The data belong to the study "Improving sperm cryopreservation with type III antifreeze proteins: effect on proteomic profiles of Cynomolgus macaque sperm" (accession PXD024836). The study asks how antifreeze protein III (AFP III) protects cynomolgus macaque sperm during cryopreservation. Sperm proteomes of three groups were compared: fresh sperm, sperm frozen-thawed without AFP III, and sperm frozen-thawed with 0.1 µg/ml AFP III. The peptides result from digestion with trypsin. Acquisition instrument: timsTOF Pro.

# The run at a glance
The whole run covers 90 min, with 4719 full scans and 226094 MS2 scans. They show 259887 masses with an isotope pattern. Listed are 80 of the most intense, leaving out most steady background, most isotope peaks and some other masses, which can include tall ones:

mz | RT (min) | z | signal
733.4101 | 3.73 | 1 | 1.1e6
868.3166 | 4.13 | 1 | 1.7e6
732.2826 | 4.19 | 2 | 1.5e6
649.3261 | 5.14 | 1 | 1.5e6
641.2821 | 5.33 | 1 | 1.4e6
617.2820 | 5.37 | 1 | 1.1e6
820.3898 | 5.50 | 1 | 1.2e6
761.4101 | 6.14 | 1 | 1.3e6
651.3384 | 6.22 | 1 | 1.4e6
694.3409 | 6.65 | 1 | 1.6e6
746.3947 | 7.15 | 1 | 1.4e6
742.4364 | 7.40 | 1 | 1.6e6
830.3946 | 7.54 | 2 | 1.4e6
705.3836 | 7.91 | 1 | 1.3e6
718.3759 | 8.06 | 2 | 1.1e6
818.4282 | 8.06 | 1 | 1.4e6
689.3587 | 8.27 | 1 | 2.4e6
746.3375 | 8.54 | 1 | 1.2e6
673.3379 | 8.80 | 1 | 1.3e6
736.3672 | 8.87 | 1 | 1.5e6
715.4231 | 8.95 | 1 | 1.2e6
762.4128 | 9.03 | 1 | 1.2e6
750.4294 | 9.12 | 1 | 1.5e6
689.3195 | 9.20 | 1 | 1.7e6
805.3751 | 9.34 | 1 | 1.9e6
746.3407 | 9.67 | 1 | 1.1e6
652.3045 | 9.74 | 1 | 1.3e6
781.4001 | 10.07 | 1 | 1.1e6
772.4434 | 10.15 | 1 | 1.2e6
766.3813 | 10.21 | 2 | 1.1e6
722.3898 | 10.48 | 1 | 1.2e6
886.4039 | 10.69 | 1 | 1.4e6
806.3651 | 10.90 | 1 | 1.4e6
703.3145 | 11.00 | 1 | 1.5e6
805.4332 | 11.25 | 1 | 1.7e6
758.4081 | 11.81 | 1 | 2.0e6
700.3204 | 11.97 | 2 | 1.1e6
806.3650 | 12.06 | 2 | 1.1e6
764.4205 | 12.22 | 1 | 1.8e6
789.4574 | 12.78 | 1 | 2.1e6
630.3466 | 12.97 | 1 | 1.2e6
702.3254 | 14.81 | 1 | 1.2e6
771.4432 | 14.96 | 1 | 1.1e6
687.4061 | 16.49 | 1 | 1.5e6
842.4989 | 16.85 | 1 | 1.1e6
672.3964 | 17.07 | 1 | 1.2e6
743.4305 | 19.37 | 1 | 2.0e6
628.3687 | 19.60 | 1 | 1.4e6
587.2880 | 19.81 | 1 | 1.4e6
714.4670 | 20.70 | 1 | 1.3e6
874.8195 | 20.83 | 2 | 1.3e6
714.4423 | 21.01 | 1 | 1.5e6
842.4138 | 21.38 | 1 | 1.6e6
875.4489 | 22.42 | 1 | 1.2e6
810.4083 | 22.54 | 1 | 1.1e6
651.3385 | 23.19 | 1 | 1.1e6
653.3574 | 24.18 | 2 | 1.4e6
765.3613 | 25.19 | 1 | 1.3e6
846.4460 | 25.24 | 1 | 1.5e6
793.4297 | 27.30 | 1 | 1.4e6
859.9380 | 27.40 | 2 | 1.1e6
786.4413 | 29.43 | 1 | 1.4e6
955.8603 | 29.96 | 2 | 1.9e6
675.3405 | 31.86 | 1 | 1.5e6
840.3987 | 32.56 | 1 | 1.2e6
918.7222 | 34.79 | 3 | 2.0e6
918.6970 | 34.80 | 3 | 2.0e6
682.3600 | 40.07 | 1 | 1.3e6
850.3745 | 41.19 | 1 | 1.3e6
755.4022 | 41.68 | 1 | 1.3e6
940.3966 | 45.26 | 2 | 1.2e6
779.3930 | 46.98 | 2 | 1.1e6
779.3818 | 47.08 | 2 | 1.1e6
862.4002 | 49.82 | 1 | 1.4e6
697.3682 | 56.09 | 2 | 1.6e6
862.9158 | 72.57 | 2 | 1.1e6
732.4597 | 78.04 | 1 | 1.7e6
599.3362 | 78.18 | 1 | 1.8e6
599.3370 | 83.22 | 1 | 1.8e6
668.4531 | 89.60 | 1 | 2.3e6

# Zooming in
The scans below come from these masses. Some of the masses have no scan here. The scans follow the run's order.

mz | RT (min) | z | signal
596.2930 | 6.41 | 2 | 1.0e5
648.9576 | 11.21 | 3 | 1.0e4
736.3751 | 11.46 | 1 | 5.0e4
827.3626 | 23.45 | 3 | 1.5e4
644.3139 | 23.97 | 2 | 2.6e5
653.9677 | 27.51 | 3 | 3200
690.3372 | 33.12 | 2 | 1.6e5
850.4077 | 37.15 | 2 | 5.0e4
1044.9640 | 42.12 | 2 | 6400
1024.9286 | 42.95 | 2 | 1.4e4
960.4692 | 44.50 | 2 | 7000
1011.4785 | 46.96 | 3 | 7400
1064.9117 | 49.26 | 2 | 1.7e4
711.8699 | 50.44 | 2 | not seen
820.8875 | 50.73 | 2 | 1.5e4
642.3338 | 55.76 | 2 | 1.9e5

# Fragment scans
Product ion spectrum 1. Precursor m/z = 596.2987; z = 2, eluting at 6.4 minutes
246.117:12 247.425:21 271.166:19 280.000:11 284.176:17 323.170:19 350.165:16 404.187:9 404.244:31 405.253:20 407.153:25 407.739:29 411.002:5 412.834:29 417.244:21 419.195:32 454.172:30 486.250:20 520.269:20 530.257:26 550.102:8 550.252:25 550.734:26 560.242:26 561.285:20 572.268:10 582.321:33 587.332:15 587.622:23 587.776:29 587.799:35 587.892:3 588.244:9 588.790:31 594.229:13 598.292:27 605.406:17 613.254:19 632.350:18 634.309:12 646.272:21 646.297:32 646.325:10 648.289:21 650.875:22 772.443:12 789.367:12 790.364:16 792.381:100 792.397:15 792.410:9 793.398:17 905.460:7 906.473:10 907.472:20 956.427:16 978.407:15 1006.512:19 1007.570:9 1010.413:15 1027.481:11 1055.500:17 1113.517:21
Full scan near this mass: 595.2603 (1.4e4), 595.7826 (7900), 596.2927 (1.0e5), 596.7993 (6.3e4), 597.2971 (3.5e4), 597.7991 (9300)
Sequence: ANTLC[+57.0215]IDKEK
ID confidence: very likely
Assigned peaks: y3 = 404.244, b5 = 560.242, precursor-17^2+ = 587.776, y5 = 632.350, y6 = 792.397, y7 = 905.460, y8 = 1006.512, b9-18 = 1027.481

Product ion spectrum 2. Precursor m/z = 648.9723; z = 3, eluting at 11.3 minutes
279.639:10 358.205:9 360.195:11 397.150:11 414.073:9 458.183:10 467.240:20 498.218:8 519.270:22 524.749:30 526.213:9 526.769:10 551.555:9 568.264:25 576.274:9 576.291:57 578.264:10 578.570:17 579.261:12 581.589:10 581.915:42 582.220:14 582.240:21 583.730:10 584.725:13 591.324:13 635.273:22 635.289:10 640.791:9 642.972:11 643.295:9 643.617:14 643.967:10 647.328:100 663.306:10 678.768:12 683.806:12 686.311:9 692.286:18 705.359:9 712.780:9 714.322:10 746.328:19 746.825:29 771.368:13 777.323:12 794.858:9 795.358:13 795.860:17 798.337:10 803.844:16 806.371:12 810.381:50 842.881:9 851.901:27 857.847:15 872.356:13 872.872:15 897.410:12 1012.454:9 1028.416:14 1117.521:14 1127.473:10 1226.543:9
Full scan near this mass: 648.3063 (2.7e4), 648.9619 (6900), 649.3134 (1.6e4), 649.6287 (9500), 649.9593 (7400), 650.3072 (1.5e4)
Sequence: DKLPHQVDDSYAGPSTSK
ID confidence: near certain
Assigned peaks: y6-18^2+ = 279.639, b6^2+ = 360.195, QVDD internal = 458.183, b8^2+ = 467.240, y10-17^2+ = 498.218, y5 = 519.270, b9^2+ = 524.749, b10^2+ = 568.264, y6 = 576.291, b5 = 591.324, b11-18^2+ = 640.791, precursor-18^3+ = 642.972, precursor-17^3+ = 643.295, y7 = 647.328, y14^2+ = 746.328, y14^2+ 13C = 746.825, y15^2+ = 794.858, y15^2+ 13C = 795.358, y15^2+ 13C2 = 795.860, y8 = 810.381, y16-17^2+ = 842.881, y9 = 897.410, y10 = 1012.454, b10-18 = 1117.521, y11 = 1127.473, y12 = 1226.543

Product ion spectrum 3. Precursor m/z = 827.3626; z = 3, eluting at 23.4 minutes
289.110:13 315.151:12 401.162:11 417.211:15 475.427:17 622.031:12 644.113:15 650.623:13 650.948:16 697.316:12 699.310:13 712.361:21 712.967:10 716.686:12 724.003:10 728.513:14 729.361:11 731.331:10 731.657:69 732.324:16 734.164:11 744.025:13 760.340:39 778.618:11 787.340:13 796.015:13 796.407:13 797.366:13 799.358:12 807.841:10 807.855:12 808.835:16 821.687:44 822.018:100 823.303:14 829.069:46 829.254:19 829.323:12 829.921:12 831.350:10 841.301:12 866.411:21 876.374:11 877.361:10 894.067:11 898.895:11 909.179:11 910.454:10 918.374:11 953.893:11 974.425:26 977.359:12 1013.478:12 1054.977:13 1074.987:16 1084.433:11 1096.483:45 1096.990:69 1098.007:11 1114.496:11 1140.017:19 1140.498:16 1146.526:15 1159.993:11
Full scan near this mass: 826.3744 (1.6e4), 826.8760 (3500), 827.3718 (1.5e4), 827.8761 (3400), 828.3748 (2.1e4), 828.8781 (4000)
Sequence: SNSPFPVHPGTPEC[+57.0215]C[+57.0215]THEGLEK
ID confidence: likely
Assigned peaks: b3 = 289.110, y6 = 712.361, b7 = 729.361, y19^3+ = 731.331, y20^3+ = 760.340, y14^2+ = 807.841, precursor-17^3+ = 821.687, precursor-17^3+ 13C = 822.018, b8 = 866.411, y15^2+ = 876.374, y17^2+ = 974.425, y19^2+ = 1096.483, y19^2+ 13C = 1096.990, y20^2+ = 1140.017

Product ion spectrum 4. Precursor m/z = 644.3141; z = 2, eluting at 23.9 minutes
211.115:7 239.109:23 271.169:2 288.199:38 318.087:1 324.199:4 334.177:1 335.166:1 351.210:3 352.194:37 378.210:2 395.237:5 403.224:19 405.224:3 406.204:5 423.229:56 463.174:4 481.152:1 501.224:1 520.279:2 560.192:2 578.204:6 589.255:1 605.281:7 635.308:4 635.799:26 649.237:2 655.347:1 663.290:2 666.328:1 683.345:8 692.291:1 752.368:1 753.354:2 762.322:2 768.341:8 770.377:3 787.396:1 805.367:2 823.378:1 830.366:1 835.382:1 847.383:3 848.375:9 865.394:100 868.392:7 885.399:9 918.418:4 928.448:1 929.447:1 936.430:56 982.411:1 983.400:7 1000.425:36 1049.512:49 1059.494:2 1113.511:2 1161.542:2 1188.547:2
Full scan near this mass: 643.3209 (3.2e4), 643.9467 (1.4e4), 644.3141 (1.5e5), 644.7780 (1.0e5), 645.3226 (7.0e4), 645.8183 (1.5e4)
Sequence: no reliable match

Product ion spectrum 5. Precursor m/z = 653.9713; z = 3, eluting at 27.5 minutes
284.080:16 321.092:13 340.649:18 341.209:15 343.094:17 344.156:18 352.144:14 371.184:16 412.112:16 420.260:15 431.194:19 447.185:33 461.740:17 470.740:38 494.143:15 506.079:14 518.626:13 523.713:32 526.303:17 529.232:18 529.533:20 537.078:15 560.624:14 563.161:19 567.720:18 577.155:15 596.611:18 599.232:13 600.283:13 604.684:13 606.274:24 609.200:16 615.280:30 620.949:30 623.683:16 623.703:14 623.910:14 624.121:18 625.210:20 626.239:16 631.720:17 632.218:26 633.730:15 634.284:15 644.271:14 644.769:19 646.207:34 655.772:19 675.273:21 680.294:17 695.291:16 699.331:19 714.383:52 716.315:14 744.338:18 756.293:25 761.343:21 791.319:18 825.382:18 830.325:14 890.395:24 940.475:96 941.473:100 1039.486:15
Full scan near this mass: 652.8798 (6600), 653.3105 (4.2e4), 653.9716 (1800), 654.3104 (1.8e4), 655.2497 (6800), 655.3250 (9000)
Sequence: VPDSFSQQMPETSHLTR
ID confidence: very likely
Assigned peaks: SQQ internal = 344.156, PDSF internal = 447.185, y8-18^2+ = 461.740, y8^2+ = 470.740, y4 = 526.303, y10^2+ = 600.283, y16^3+ = 620.949, y6 = 714.383, b7 = 761.343, y8 = 940.475, y8 13C = 941.473

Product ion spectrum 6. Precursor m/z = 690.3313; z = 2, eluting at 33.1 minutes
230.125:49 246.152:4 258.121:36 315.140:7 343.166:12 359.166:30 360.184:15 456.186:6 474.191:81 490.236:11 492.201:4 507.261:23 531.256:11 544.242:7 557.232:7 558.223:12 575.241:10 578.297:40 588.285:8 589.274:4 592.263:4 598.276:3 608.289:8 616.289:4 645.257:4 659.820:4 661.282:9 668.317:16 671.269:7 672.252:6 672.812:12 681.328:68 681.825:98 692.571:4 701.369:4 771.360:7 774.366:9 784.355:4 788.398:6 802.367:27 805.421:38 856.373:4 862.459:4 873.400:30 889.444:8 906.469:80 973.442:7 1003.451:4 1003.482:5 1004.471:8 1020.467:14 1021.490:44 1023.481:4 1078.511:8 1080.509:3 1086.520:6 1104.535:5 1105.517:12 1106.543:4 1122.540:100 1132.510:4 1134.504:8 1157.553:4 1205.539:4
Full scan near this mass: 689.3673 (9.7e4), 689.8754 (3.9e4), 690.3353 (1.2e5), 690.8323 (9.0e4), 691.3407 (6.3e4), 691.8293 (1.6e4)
Sequence: [-17.0265]-QFTNTNLAFNAR
ID confidence: near certain
Assigned peaks: y2 = 246.152, y3-17 = 343.166, b4-18 = 456.186, b4 = 474.191, y4-17 = 490.236, y4 = 507.261, b5-18 = 557.232, b5 = 575.241, y5 = 578.297, b6-18 = 671.269, b6-17 = 672.252, precursor-18^2+ = 681.328, precursor-17^2+ = 681.825, a7 = 774.366, b7-18 = 784.355, y7-17 = 788.398, b7 = 802.367, y7 = 805.421, b8-17 = 856.373, b8 = 873.400, y8-17 = 889.444, y8 = 906.469, b9-17 = 1003.451, y9-17 = 1003.482, b9 = 1020.467, y10-17 = 1104.535, b10 = 1134.504, b11 = 1205.539

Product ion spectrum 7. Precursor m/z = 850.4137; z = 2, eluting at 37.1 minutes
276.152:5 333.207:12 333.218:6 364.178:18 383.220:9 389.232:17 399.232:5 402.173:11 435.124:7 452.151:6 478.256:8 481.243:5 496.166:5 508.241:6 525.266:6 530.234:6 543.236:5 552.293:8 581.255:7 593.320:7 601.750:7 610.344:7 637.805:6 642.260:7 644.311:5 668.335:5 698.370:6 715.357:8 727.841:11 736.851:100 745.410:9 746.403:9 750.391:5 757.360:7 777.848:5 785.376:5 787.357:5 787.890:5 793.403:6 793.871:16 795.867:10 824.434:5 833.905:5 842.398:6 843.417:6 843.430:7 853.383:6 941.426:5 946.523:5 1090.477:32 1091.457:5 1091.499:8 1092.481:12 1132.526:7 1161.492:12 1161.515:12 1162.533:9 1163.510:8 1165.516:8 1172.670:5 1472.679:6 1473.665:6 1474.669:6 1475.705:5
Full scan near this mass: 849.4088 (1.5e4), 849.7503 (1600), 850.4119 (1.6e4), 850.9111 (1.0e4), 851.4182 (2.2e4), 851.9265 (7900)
Sequence: LNPTLASC[+57.0215]QYYLEK
ID confidence: near certain
Assigned peaks: y2 = 276.152, y3 = 389.232, C[+57.0215]QY internal = 452.151, y4 = 552.293, y9^2+ = 581.255, b6-17 = 593.320, b6 = 610.344, y10^2+ = 637.805, y5 = 715.357, y12-18^2+ = 727.841, y12^2+ = 736.851, y13^2+ = 793.871, y6 = 843.417, y8 = 1090.477, y9 = 1161.515, y12 = 1472.679

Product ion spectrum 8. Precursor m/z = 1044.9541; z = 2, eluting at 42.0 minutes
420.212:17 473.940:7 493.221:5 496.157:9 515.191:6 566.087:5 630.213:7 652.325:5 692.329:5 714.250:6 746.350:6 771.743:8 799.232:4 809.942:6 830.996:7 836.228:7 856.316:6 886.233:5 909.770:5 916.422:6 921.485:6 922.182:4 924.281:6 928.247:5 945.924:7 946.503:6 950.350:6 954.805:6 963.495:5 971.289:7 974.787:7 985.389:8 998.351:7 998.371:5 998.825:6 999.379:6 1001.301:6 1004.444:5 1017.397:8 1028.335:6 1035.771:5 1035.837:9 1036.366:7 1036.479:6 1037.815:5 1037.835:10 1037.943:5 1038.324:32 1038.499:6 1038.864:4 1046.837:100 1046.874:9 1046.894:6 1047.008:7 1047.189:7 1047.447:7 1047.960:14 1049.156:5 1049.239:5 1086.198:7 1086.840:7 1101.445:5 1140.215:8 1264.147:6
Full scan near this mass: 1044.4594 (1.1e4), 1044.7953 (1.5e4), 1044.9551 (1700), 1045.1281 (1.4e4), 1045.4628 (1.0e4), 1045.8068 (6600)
Sequence: PC[+57.0215]QEDTGPVDAGVASGQSWK
ID confidence: toss-up
Assigned peaks: b4 = 515.191, b5 = 630.213, y6 = 692.329, b6-17 = 714.250, y7-17 = 746.350, y18^2+ = 916.422

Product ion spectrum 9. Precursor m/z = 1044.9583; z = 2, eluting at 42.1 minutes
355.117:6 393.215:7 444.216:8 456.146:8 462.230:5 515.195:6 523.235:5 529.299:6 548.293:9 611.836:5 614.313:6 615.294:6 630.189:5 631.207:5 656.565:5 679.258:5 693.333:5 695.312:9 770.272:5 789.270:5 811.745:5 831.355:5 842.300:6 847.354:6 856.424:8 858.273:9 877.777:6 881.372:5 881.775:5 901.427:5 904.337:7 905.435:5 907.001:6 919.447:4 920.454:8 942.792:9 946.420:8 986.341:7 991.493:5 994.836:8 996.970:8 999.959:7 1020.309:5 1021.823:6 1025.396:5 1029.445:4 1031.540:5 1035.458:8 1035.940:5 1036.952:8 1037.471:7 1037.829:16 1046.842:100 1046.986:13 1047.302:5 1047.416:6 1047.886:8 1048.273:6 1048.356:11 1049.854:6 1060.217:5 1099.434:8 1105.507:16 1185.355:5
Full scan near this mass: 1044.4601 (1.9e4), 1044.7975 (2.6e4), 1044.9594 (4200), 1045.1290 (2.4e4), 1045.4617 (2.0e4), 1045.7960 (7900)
Sequence: PC[+57.0215]QEDTGPVDAGVASGQSWK
ID confidence: likely
Assigned peaks: b4 = 515.195, y4 = 548.293, b7-18 = 770.272, y9 = 919.447, b10 = 1099.434, y11 = 1105.507

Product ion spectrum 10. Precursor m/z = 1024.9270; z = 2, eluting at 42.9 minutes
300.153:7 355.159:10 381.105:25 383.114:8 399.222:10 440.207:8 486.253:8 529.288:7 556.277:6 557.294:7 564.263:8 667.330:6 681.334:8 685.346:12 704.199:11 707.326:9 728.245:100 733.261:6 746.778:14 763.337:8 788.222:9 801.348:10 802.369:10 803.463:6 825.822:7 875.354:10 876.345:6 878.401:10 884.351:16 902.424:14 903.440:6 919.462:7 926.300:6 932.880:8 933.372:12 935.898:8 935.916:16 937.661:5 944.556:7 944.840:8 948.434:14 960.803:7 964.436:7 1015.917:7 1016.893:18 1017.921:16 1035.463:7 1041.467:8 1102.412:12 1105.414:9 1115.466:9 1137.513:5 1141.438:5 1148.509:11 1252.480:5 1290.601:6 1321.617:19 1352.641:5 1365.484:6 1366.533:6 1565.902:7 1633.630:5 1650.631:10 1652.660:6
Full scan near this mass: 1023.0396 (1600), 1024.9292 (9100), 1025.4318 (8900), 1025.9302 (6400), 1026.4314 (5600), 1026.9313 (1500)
Sequence: LADVSAQDFSMRPSYSDC[+57.0215]
ID confidence: near certain
Assigned peaks: b3 = 300.153, y3 = 381.105, b4 = 399.222, b5 = 486.253, b6 = 557.294, b7-18 = 667.330, b7 = 685.346, y6 = 728.245, y12^2+ = 746.778, y14^2+ = 825.822, y15^2+ = 875.354, b16^2+ = 878.401, y7 = 884.351, y16^2+ = 932.880, b17^2+ = 935.916, precursor-18^2+ = 1015.917, y9 = 1102.412, b11-17 = 1148.509, b12 = 1321.617, y14-17 = 1633.630, y14 = 1650.631

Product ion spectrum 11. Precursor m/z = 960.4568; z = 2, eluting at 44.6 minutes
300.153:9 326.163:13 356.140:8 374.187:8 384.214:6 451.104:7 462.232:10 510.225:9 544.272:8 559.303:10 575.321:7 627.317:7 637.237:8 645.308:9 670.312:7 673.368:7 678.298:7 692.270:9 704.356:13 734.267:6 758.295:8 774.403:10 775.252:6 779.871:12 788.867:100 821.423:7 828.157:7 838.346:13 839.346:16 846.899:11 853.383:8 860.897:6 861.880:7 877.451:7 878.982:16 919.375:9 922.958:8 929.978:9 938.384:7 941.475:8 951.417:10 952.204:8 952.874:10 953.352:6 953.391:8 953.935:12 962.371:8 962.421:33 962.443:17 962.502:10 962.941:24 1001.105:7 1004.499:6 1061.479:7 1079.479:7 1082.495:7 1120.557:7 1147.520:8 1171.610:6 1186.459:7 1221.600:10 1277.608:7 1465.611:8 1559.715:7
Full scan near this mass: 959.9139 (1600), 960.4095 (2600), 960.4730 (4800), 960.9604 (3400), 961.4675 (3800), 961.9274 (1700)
Sequence: ETIPEETASSTAQLWEK
ID confidence: very likely
Assigned peaks: b3-18 = 326.163, y3 = 462.232, y4 = 575.321, y6 = 774.403, y14-18^2+ = 779.871, y14^2+ = 788.867, b8-18 = 853.383, y8 = 962.502, y10 = 1120.557, y11 = 1221.600, y14-17 = 1559.715

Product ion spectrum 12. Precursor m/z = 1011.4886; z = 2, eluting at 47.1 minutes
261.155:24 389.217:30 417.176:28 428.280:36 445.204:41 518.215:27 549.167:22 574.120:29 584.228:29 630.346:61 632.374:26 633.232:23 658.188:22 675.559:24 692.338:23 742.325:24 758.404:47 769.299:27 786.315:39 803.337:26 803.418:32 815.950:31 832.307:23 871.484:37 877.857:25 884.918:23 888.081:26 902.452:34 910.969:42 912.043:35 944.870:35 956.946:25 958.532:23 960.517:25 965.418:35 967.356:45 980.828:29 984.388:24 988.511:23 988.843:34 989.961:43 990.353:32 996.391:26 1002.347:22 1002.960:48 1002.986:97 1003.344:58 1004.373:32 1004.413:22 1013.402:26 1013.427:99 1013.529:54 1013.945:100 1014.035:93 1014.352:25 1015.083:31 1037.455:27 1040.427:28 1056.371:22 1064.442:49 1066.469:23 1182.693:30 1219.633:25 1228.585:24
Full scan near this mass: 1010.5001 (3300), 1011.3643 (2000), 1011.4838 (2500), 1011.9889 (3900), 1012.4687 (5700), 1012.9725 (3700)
Sequence: SNSQTN[+0.9840]GLNFSLQQLQNK
ID confidence: likely
Assigned peaks: y2 = 261.155, y3 = 389.217, b4 = 417.176, b5 = 518.215, y5 = 630.346, y6 = 758.404, b8-17 = 786.315, y14^2+ = 803.418, y7 = 871.484, y16-17^2+ = 902.452, y16^2+ = 910.969, y8 = 958.532, precursor-17^2+ = 1002.986, y10 = 1219.633

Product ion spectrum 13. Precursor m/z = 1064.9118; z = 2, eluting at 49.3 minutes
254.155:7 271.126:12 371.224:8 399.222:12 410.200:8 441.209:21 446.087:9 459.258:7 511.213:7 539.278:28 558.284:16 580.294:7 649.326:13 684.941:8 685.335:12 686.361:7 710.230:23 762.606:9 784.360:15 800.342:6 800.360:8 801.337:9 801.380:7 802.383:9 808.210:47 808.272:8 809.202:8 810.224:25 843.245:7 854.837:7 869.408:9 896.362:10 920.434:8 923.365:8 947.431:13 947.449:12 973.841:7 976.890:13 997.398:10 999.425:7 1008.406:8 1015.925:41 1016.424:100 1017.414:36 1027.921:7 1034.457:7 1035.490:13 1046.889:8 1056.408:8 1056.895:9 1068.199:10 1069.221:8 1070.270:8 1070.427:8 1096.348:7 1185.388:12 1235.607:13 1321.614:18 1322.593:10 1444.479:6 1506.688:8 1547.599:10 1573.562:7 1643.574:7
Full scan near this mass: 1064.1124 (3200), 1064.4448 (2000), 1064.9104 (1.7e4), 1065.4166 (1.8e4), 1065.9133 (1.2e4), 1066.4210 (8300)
Sequence: LADVSAQDFSMRPSYS[+79.9663]DC[+57.0215]
ID confidence: long shot
Competing matches: LADVSAQDFSMRPS[+79.9663]YSDC[+57.0215], long shot
The doubt is over which residue is modified.
Assigned peaks for the first candidate: a4 = 371.224, b4 = 399.222, b6-18 = 539.278, y6-98 = 710.230, y6 = 808.210, b9 = 947.449, precursor-98^2+ = 1015.925, b10 = 1034.457, precursor-17^2+ = 1056.408, b12 = 1321.614, y11 = 1444.479, y13 = 1643.574

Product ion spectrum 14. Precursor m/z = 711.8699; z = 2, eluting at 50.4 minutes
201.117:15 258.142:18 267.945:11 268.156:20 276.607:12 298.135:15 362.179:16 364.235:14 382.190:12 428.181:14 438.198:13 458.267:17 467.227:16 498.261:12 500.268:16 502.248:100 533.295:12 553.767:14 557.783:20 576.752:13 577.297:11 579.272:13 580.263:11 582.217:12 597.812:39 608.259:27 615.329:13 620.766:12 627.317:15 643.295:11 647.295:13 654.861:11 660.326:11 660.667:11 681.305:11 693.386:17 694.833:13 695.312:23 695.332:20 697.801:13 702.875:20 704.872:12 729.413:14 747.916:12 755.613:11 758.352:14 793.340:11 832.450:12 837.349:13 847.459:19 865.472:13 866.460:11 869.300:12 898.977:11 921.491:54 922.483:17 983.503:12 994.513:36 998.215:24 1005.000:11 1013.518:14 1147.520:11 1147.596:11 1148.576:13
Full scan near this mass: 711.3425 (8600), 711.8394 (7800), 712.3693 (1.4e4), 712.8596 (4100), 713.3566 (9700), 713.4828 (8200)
Sequence: DISLEHLLPEEK
ID confidence: near certain
Assigned peaks: y2-18 = 258.142, b3-18 = 298.135, y4 = 502.248, y10^2+ = 597.812, y5 = 615.329, b6 = 695.332, precursor-18^2+ = 702.875, y7-18 = 847.459, y7 = 865.472, b8 = 921.491, y8 = 994.513, b10 = 1147.596

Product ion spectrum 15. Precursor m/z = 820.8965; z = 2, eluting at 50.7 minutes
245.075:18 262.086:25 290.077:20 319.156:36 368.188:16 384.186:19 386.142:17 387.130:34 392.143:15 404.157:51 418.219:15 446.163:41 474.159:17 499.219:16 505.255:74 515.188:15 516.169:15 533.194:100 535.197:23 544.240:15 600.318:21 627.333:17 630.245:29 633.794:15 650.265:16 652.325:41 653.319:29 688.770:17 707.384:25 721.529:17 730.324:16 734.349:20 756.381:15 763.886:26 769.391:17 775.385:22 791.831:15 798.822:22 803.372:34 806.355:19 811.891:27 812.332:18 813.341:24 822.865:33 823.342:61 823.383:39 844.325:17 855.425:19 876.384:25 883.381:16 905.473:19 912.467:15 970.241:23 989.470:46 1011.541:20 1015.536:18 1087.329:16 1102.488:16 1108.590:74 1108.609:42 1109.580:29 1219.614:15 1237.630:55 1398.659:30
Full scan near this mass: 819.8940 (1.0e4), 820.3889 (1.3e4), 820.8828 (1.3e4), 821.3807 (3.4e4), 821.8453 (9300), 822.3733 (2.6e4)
Sequence: DKC[+57.0215]EPVFLFSVN[+0.9840]GK
ID confidence: very likely
Assigned peaks: C[+57.0215]E internal = 290.077, y3 = 319.156, b3-18 = 386.142, b3-17 = 387.130, b3 = 404.157, y4 = 418.219, y5 = 505.255, b4-18 = 515.188, b4-17 = 516.169, b4 = 533.194, b5 = 630.245, y6 = 652.325, b11-17^2+ = 653.319, precursor-18^2+ = 811.891, b7 = 876.384, y8 = 912.467, b8 = 989.470, y9 = 1011.541, y10 = 1108.609, y11-18 = 1219.614, y11 = 1237.630

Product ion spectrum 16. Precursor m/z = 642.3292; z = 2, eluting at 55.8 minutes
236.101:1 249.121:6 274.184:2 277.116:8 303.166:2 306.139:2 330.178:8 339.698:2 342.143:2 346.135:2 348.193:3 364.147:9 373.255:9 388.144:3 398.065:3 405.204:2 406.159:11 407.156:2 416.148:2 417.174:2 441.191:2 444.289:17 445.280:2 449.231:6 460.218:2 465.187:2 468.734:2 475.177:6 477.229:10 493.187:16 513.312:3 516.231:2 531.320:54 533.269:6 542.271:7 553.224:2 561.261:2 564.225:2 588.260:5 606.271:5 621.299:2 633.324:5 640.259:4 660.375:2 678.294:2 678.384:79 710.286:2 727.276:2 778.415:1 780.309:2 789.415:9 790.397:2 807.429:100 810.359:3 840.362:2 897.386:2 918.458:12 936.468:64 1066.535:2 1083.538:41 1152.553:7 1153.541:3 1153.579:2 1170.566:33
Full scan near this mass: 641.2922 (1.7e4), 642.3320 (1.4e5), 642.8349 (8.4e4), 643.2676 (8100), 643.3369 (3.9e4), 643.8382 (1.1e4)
Sequence: ISFEEFSAVVR
ID confidence: near certain
Assigned peaks: FE-28 internal = 249.121, y2 = 274.184, FE internal = 277.116, FSA internal = 306.139, b3-18 = 330.178, y6^2+ = 339.698, SFE-18 internal = 346.135, b3 = 348.193, SFE internal = 364.147, y3 = 373.255, FEE-18 internal = 388.144, FEE internal = 406.159, y4 = 444.289, y8^2+ = 468.734, b4 = 477.229, SFEE internal = 493.187, y5-18 = 513.312, y5 = 531.320, y9-18^2+ = 533.269, y9^2+ = 542.271, FEEF internal = 553.224, b5-18 = 588.260, b5 = 606.271, precursor-18^2+ = 633.324, y6-18 = 660.375, y6 = 678.384, y7-18 = 789.415, y7-17 = 790.397, y7 = 807.429, b7 = 840.362, y8-18 = 918.458, y8 = 936.468, y9 = 1083.538, y10-18 = 1152.553, y10-17 = 1153.541, y10 = 1170.566

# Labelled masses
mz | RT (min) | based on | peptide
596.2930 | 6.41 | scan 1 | ANTLC[+57.0215]IDKEK
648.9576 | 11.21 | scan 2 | DKLPHQVDDSYAGPSTSK
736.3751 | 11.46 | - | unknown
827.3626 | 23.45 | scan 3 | SNSPFPVHPGTPEC[+57.0215]C[+57.0215]THEGLEK (uncertain)
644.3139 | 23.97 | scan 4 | unknown
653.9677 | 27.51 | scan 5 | VPDSFSQQMPETSHLTR
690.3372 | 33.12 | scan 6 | [-17.0265]-QFTNTNLAFNAR
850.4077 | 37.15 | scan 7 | LNPTLASC[+57.0215]QYYLEK
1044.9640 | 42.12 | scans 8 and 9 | PC[+57.0215]QEDTGPVDAGVASGQSWK (uncertain)
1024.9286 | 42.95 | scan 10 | LADVSAQDFSMRPSYSDC[+57.0215]
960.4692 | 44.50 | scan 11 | ETIPEETASSTAQLWEK
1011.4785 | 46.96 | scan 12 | SNSQTN[+0.9840]GLNFSLQQLQNK (uncertain)
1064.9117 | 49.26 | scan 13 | LADVSAQDFSMRPSYS[+79.9663]DC[+57.0215] (only a guess)
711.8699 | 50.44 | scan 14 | DISLEHLLPEEK
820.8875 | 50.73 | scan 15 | DKC[+57.0215]EPVFLFSVN[+0.9840]GK
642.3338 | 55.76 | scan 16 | ISFEEFSAVVR